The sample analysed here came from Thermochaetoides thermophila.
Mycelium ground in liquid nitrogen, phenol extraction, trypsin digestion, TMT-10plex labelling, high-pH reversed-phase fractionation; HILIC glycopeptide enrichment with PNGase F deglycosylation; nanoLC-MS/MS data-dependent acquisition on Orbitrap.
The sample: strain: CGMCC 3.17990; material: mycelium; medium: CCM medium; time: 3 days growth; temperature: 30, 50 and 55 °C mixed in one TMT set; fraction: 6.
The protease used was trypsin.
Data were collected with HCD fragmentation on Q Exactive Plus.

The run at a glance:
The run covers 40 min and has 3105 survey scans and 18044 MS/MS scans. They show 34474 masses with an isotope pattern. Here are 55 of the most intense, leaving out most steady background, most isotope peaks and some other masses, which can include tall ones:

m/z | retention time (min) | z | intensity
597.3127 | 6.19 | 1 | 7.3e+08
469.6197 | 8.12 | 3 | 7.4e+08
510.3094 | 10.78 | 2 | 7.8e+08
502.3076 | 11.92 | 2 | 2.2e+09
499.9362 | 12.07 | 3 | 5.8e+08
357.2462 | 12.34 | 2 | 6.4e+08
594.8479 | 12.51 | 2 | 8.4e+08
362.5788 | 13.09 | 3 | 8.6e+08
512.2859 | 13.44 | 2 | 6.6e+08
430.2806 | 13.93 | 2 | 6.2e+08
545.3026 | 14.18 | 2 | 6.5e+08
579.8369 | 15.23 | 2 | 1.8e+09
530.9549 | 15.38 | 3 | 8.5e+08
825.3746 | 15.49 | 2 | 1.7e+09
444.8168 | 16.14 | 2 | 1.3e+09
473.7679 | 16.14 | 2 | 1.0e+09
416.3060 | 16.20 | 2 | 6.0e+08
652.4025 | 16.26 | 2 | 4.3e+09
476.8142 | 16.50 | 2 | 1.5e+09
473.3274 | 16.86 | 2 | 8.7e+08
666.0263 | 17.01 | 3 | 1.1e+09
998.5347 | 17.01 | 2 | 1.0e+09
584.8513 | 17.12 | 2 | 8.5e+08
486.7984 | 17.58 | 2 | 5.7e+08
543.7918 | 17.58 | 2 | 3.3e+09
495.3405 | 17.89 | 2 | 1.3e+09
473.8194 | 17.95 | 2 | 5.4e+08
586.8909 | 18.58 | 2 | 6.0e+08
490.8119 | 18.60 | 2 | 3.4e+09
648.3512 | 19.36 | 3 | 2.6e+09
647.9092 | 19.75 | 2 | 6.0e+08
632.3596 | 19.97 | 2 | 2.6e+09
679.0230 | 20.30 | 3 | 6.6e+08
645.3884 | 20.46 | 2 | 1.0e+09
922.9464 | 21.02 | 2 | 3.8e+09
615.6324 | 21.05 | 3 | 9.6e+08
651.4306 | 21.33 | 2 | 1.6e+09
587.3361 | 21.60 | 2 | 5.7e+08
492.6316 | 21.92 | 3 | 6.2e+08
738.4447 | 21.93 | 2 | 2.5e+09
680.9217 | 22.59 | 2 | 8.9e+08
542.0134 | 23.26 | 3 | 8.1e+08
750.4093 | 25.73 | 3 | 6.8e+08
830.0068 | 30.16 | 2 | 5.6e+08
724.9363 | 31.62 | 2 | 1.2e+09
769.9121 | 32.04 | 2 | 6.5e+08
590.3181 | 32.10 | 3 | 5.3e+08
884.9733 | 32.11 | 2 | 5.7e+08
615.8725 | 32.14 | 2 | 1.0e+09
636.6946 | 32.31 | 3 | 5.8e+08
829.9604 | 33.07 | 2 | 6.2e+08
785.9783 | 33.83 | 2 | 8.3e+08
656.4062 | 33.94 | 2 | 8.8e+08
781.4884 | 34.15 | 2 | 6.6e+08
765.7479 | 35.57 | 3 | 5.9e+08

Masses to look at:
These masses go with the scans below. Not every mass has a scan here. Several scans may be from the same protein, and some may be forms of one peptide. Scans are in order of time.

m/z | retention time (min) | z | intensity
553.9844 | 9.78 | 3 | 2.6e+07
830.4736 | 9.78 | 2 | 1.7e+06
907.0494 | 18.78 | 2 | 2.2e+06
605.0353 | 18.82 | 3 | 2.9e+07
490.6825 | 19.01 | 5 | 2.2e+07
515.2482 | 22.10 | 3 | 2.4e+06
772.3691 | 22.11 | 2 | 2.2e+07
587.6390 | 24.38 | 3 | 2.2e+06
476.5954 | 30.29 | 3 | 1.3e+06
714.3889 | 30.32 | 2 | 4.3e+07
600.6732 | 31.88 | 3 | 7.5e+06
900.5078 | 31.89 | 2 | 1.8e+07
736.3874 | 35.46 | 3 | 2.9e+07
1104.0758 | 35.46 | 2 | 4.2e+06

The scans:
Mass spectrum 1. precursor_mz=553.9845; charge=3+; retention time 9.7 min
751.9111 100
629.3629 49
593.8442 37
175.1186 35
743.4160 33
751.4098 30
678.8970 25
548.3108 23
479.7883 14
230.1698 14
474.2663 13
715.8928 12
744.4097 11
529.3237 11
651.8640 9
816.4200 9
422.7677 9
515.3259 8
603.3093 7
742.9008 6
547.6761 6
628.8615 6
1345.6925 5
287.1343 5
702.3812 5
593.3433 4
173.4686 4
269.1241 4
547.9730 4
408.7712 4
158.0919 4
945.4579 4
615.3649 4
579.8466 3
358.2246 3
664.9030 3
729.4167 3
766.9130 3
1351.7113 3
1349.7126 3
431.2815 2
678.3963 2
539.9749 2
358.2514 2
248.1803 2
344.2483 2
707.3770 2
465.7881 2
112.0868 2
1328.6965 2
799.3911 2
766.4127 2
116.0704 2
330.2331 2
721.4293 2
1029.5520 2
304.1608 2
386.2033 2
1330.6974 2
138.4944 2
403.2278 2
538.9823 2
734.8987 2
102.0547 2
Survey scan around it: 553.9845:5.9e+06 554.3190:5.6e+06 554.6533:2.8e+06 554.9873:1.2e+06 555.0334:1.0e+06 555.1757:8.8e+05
Peak annotations:
629.36	b7(2+)
593.84	b6(2+)
175.12	y1
743.42	b9(2+)
678.90	b8(2+)
548.31	precursor-17(3+)
479.79	b4(2+)
230.17	whole tag
474.27	y4
529.32	b5(2+)
651.86	y9(2+)
816.42	y7
422.77	b3(2+)
603.31	y5
287.13	y2-17
702.38	y6
158.09	y1-17
945.46	y8
358.22	b1
112.09	imm. R-17
799.39	y7-17
330.23	a1
304.16	y2
386.20	y3-17
403.23	y3
734.90	b9-17(2+)
102.05	imm. E
Match: [+229.1629]-QK[+229.1629]ENVEAVER 0.99
From: RNA polymerase Rpb4/RPC9 core domain-containing protein (CTHT_0010170, G0S0I8, Chaetomium thermophilum)

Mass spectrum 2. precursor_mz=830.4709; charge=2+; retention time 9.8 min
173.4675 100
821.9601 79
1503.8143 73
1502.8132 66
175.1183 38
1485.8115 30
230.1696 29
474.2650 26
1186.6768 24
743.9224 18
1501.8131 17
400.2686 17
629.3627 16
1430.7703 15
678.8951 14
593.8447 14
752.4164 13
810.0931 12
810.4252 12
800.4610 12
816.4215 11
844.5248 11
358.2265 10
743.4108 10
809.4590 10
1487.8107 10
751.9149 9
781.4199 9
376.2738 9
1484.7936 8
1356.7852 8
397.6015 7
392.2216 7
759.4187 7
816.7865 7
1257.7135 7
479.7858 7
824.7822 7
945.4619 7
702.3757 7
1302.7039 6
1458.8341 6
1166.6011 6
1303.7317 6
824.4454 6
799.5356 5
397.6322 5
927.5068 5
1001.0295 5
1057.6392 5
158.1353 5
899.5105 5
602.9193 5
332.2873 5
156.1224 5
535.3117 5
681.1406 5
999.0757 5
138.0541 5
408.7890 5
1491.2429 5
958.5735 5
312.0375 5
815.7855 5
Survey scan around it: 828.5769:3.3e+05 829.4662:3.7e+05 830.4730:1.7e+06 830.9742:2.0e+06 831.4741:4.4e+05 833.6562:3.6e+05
The same neutral mass as scan 1, at another charge and at about the same time. Recurring here: scan 1's b7(2+), b8(2+), b9(2+), y1, y4, y6, y7 and y8.
Peak annotations:
821.96	precursor-17(2+)
175.12	y1
1485.81	b9
230.17	whole tag
474.27	y4
1186.68	b6
629.36	b7(2+)
678.90	b8(2+)
593.84	b6(2+)
816.42	y7
844.52	b3
358.23	b1
743.41	b9(2+)
1356.79	b8
1257.71	b7
945.46	y8
702.38	y6
1302.70	y9
1057.64	b5
958.57	b4
Match: [+229.1629]-QK[+229.1629]ENVEAVER 0.99
From: RNA polymerase Rpb4/RPC9 core domain-containing protein (CTHT_0010170, G0S0I8, Chaetomium thermophilum)

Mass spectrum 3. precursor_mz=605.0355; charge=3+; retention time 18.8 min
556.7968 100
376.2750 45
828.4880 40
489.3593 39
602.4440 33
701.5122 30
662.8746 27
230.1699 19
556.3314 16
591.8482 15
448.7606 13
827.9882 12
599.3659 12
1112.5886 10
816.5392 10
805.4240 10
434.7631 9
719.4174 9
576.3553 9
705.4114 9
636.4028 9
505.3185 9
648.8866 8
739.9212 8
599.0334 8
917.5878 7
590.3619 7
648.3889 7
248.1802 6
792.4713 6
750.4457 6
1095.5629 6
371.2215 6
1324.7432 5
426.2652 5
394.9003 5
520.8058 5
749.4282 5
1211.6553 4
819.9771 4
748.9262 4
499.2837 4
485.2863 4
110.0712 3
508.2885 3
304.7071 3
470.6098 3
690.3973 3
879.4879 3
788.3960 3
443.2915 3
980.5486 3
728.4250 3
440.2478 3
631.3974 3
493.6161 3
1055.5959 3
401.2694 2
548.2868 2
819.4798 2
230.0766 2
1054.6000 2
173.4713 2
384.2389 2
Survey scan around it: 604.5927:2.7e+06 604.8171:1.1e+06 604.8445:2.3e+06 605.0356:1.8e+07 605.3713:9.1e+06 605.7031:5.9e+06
Peak annotations:
556.80	b8(2+)
376.28	y1
489.36	y2
602.44	y3
701.51	y4
662.87	b10(2+)
230.17	whole tag
448.76	b6(2+)
599.37	precursor-17(3+)
1112.59	b8
816.54	y5
719.42	b11(2+)
636.40	b4-17
599.03	precursor-18(3+)
917.59	y6
750.45	b5-17
1095.56	b8-17
1324.74	b10
426.27	b2-17
1211.66	b9
499.28	b7(2+)
879.49	b6-17
443.29	b2
440.25	b6-17(2+)
548.29	b8-17(2+)
384.24	b5(2+)
Match: [+229.1629]-GRPINETDVLIK[+229.1629] 0.99
From: RNA polymerase Rpb4/RPC9 core domain-containing protein (CTHT_0010170, G0S0I8, Chaetomium thermophilum)

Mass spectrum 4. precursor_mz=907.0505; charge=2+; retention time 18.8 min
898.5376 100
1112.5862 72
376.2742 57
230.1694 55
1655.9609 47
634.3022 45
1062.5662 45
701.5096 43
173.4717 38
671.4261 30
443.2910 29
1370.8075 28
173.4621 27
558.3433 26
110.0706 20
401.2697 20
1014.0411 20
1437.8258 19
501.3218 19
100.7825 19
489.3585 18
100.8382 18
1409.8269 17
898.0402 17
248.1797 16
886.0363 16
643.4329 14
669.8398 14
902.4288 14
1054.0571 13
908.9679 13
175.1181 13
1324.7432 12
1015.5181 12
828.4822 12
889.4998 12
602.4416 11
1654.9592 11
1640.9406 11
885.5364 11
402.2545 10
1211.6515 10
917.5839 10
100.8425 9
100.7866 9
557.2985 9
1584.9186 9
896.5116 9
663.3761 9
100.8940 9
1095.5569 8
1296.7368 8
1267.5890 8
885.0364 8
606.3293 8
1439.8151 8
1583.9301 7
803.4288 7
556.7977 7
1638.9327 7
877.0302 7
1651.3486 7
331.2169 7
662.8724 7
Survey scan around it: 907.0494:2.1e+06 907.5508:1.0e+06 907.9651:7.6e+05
Same neutral mass as scan 3, at another charge and at about the same time. The peaks in common include that scan's b9, b10, b10(2+), y1, y2, y3, y4 and y6.
Peak annotations:
898.54	precursor-17(2+)
1112.59	b8
376.27	y1
230.17	whole tag
701.51	y4
443.29	b2
1370.81	y10
1437.83	b11
489.36	y2
1409.83	a11
898.04	precursor-18(2+)
1324.74	b10
602.44	y3
1211.65	b9
917.58	y6
557.30	b8(2+) isotope
896.51	b6
663.38	b10(2+) isotope
1095.56	b8-17
1296.74	a10
606.33	b9(2+)
556.80	b8(2+)
662.87	b10(2+)
Match: [+229.1629]-GRPINETDVLIK[+229.1629] 0.99
From: RNA polymerase Rpb4/RPC9 core domain-containing protein (CTHT_0010170, G0S0I8, Chaetomium thermophilum)

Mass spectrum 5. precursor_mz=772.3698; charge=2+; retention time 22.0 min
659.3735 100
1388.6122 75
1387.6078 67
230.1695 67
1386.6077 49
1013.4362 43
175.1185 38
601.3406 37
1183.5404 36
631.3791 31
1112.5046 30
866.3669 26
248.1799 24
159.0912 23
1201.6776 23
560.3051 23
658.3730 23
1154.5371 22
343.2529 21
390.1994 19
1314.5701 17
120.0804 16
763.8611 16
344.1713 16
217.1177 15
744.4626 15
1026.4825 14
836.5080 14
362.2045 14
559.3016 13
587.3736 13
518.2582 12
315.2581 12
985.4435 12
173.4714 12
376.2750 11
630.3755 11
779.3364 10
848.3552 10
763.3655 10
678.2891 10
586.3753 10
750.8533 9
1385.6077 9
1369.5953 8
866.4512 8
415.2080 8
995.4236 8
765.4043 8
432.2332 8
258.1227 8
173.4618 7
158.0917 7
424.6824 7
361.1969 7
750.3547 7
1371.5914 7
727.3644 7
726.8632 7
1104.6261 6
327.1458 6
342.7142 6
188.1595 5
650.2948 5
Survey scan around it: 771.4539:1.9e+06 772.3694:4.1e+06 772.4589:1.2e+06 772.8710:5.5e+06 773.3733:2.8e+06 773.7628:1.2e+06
Peak annotations:
230.17	whole tag
1013.44	b6
175.12	y1
1183.54	b8
1112.50	b7
866.37	b5
159.09	imm. W
1154.54	y9
390.20	b1
120.08	imm. F
763.86	precursor-17(2+)
344.17	y2-17
1026.48	y8
362.20	a1
518.26	b2
985.44	a6
779.34	b4
848.36	b5-18
763.37	precursor-18(2+)
678.29	b3
866.45	y7
415.21	y3-17
995.42	b6-18
765.40	y6
432.23	y3
158.09	y1-17
361.20	y2
650.29	a3
Match: [+229.1629]-C[+57.0215]QC[+57.0215]TSFVAWR 0.99
From: N-acetylmuramoyl-L-alanine amidase (CTHT_0004320, G0RZV3, Chaetomium thermophilum)

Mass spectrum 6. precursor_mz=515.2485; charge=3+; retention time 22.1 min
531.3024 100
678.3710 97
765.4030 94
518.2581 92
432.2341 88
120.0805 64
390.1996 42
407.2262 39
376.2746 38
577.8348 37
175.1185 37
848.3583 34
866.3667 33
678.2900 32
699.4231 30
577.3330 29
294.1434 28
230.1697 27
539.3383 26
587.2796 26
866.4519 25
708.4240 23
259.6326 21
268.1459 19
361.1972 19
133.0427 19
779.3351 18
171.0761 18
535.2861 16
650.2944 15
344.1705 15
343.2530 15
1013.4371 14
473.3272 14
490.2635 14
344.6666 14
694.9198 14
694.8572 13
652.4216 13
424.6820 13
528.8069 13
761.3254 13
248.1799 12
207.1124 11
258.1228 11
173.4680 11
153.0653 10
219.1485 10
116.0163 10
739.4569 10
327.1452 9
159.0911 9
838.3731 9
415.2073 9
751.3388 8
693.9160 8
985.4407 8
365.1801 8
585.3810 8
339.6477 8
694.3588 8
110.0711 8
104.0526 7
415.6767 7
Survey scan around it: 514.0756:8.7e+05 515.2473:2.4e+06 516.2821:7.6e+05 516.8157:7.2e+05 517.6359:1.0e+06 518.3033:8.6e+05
The same neutral mass as scan 5, at another charge and at about the same time. Recurring here: scan 5's b4, b5, b6, y1, y2, y3, y6 and y7.
Peak annotations:
531.30	y4
678.37	y5
765.40	y6
518.26	b2
432.23	y3
120.08	imm. F
390.20	b1
175.12	y1
848.36	b5-18
866.37	b5
678.29	b3
230.17	whole tag
866.45	y7
361.20	y2
133.04	imm. C(cam)
779.34	b4
650.29	a3
344.17	y2-17
1013.44	b6
490.26	a2
761.33	b4-18
258.12	int AW
159.09	imm. W
838.37	a5
415.21	y3-17
751.34	a4
985.44	a6
Match: [+229.1629]-C[+57.0215]QC[+57.0215]TSFVAWR 0.99
From: N-acetylmuramoyl-L-alanine amidase (CTHT_0004320, G0RZV3, Chaetomium thermophilum)

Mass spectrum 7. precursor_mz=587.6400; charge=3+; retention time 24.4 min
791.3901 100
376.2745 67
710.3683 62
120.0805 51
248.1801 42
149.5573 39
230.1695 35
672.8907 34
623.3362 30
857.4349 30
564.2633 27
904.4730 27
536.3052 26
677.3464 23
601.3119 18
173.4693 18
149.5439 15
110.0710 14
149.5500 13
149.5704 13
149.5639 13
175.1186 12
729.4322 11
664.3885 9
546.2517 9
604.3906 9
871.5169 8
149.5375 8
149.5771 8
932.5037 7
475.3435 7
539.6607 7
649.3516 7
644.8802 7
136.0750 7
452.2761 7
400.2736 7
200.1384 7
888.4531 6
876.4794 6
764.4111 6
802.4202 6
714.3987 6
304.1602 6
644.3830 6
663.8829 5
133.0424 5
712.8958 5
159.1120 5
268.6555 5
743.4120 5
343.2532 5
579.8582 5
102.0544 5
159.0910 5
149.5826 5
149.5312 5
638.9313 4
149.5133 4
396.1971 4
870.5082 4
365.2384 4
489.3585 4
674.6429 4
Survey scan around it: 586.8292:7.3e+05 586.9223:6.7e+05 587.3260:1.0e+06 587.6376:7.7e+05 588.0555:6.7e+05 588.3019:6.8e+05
Peak annotations:
791.39	b5
376.27	y1
710.37	y4
120.08	imm. F
230.17	whole tag
623.34	y3
857.43	y5
564.26	b3
904.47	b6
536.31	y2
677.35	b4
546.25	b3-18
649.35	a4
876.48	a6
133.04	imm. C(cam)
268.66	y2(2+)
Match: [+229.1629]-C[+57.0215]SSINIFSSC[+57.0215]K[+229.1629] 0.99
From: Calcineurin-like phosphoesterase domain-containing protein (CTHT_0068210, G0SH04, Chaetomium thermophilum)

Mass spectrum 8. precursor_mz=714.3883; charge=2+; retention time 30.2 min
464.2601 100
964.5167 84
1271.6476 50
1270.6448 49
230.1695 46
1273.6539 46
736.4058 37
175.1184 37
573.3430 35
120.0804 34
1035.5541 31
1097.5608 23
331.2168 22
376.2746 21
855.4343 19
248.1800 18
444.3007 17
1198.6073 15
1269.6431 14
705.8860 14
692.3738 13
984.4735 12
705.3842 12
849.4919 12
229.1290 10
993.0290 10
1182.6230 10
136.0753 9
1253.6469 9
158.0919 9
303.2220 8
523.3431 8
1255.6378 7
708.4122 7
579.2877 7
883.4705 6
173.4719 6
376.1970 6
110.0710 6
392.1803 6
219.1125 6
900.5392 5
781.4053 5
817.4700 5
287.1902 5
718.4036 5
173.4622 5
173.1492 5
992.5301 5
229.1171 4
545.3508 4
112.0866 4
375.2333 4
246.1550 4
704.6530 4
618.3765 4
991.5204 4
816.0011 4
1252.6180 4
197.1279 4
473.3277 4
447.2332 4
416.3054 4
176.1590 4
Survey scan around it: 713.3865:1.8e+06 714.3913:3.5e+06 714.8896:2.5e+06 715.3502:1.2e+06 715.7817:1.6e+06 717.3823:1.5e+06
Peak annotations:
464.26	y4
964.52	b6
230.17	whole tag
736.41	b4
175.12	y1
573.34	b3
120.08	imm. F
1035.55	b7
1097.56	y9
331.22	b1
855.43	y7
444.30	b2
705.89	precursor-18(2+) isotope
692.37	y6
984.47	y8
705.38	precursor-18(2+)
849.49	b5
229.13	y2-17
1182.62	b8
136.08	imm. Y
1253.65	b9
158.09	y1-17
303.22	a1
708.41	a4
579.29	y5
376.20	y3-17
392.18	int YLD
219.11	int AF
229.12	int LD
545.35	a3
112.09	imm. R-17
246.16	y2
447.23	y4-17
416.31	a2
Match: [+229.1629]-TLEYLDAFAR 0.99
From: RNA polymerase Rpb4/RPC9 core domain-containing protein (CTHT_0010170, G0S0I8, Chaetomium thermophilum)

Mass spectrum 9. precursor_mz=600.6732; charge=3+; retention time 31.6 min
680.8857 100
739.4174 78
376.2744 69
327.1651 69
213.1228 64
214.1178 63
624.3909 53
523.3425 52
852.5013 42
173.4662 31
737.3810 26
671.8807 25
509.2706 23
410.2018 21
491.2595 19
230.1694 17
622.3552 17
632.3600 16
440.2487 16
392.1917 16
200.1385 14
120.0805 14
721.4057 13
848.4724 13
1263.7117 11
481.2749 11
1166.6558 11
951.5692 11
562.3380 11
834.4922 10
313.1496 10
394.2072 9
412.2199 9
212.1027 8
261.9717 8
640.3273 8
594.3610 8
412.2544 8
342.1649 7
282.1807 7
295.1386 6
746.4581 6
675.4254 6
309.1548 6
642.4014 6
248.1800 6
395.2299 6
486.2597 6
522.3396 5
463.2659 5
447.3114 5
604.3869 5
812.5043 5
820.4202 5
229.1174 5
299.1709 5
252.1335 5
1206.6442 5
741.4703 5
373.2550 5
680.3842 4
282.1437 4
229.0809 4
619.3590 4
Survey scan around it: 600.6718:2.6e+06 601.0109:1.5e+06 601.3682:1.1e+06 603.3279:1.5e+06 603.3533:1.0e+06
Peak annotations:
680.89	y11(2+)
739.42	y4
376.27	y1
327.17	b3
213.12	b2
214.12	int VN
624.39	y3
523.34	y2
852.50	y5
671.88	y11-18(2+)
509.27	int PPGGTV
410.20	int PPGGT
230.17	whole tag
632.36	y10(2+)
440.25	b4
120.08	imm. F
721.41	y4-18
1263.71	y10
1166.66	y9
951.57	y6
834.49	y5-18
313.15	int PGGT
412.22	int PGGTV
212.10	int PGG
412.25	a4
309.15	b3-18
229.12	int ID
299.17	a3
252.13	int PPG
Match: [+42.0106]-AVNIPPGGTVIDTFK[+229.1629] 0.99
From: Putative glycolipid transporter protein (CTHT_0030870, G0S465, Chaetomium thermophilum)

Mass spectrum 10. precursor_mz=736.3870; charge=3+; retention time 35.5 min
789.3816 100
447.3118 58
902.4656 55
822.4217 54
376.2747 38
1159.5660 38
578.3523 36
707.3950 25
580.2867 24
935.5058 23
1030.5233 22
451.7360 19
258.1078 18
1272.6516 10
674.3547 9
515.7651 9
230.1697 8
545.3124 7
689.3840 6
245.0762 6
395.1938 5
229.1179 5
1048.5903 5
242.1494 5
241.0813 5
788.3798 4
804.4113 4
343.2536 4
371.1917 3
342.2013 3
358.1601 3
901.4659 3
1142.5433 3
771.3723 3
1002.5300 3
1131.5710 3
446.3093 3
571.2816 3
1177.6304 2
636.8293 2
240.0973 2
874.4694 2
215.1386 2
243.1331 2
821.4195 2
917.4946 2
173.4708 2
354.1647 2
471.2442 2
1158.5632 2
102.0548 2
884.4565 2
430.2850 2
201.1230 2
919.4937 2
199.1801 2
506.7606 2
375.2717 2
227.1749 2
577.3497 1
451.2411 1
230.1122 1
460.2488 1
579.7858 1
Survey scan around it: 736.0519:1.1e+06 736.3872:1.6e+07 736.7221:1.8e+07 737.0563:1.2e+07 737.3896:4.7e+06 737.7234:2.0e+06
Peak annotations:
789.38	b5
447.31	y2
902.47	b6
822.42	y5
376.27	y1
1159.57	b8
578.35	y3
707.40	y4
935.51	y6
1030.52	b7
258.11	int QE
1272.65	b9
674.35	b4
230.17	whole tag
545.31	b3
689.38	y4-18
245.08	int DE
229.12	int DL
1048.59	y7
242.15	int LQ
804.41	y5-18
343.25	b1
371.19	int LQE
342.20	int LLD
358.16	int EDL
1142.54	b8-17
771.37	b5-18
1002.53	a7
1131.57	a8
1177.63	y8
240.10	int QE-18
874.47	a6
215.14	int EL-28
243.13	int EL
917.49	y6-18
471.24	int ELLD
102.05	imm. E
884.46	b6-18
430.29	b2
201.12	int DL-28
199.18	int LL-28
227.17	int LL
230.11	int QE-28
Match: [+229.1629]-ISDEDLQELLDEMAK[+229.1629] 0.99
From: RNA polymerase Rpb4/RPC9 core domain-containing protein (CTHT_0010170, G0S0I8, Chaetomium thermophilum)

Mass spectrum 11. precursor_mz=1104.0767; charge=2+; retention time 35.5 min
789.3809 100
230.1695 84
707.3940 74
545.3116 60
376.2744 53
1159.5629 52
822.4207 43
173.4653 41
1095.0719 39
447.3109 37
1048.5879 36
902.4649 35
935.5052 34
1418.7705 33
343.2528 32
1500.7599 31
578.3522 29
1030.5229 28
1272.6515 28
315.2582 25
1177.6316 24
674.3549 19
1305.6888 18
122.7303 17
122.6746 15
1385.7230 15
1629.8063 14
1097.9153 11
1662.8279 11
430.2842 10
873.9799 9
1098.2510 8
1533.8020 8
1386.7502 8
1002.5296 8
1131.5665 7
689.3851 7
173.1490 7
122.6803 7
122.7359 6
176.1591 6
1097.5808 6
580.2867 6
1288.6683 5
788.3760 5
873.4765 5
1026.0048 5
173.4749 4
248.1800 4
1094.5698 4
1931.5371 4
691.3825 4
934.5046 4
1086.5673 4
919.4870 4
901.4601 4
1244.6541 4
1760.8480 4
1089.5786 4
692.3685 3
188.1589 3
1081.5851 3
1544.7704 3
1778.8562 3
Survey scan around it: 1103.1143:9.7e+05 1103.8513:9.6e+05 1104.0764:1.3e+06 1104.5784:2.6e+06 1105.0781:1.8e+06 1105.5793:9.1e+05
The same neutral mass as scan 10, in a different charge state and at about the same time. Recurring here: scan 10's y1, y2, y3, y4, y5, y6, y7 and y8.
Peak annotations:
789.38	b5
230.17	whole tag
707.39	y4
545.31	b3
376.27	y1
1159.56	b8
822.42	y5
1095.07	precursor-18(2+)
447.31	y2
1048.59	y7
902.46	b6
935.51	y6
1418.77	y10
343.25	b1
1500.76	b11
578.35	y3
1030.52	b7
1272.65	b9
315.26	a1
1177.63	y8
674.35	b4
1305.69	y9
1385.72	b10
1629.81	b12
1662.83	y12
430.28	b2
1533.80	y11
1002.53	a7
1131.57	a8
689.39	y4-18
1288.67	y9-17
1244.65	a9
1760.85	b13
Match: [+229.1629]-ISDEDLQELLDEMAK[+229.1629] 0.99
From: RNA polymerase Rpb4/RPC9 core domain-containing protein (CTHT_0010170, G0S0I8, Chaetomium thermophilum)

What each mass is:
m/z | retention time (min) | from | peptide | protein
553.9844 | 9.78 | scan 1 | [+229.1629]-QK[+229.1629]ENVEAVER | RNA polymerase Rpb4/RPC9 core domain-containing protein (G0S0I8)
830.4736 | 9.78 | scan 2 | [+229.1629]-QK[+229.1629]ENVEAVER | RNA polymerase Rpb4/RPC9 core domain-containing protein (G0S0I8)
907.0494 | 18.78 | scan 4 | [+229.1629]-GRPINETDVLIK[+229.1629] | RNA polymerase Rpb4/RPC9 core domain-containing protein (G0S0I8)
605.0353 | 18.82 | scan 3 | [+229.1629]-GRPINETDVLIK[+229.1629] | RNA polymerase Rpb4/RPC9 core domain-containing protein (G0S0I8)
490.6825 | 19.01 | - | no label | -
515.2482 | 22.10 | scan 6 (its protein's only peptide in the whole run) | [+229.1629]-C[+57.0215]QC[+57.0215]TSFVAWR | N-acetylmuramoyl-L-alanine amidase (G0RZV3) (rests on one peptide)
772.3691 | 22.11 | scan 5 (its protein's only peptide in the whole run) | [+229.1629]-C[+57.0215]QC[+57.0215]TSFVAWR | N-acetylmuramoyl-L-alanine amidase (G0RZV3) (rests on one peptide)
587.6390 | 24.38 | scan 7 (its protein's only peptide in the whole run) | [+229.1629]-C[+57.0215]SSINIFSSC[+57.0215]K[+229.1629] | Calcineurin-like phosphoesterase domain-containing protein (G0SH04) (rests on one peptide)
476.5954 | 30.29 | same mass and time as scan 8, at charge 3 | [+229.1629]-TLEYLDAFAR | RNA polymerase Rpb4/RPC9 core domain-containing protein (G0S0I8)
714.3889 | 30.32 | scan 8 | [+229.1629]-TLEYLDAFAR | RNA polymerase Rpb4/RPC9 core domain-containing protein (G0S0I8)
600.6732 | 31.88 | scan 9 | [+42.0106]-AVNIPPGGTVIDTFK[+229.1629] | Putative glycolipid transporter protein (G0S465)
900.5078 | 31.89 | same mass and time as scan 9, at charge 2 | [+42.0106]-AVNIPPGGTVIDTFK[+229.1629] | Putative glycolipid transporter protein (G0S465)
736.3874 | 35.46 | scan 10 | [+229.1629]-ISDEDLQELLDEMAK[+229.1629] | RNA polymerase Rpb4/RPC9 core domain-containing protein (G0S0I8)
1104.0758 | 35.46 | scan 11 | [+229.1629]-ISDEDLQELLDEMAK[+229.1629] | RNA polymerase Rpb4/RPC9 core domain-containing protein (G0S0I8)

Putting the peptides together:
- Scans 1, 2, 3, 4, 8, 10 and 11: 4 peptides of RNA polymerase Rpb4/RPC9 core domain-containing protein (CTHT_0010170, G0S0I8, Chaetomium thermophilum). These scans cover residues 58-79, 82-91 and 129-143 of its 147 residues.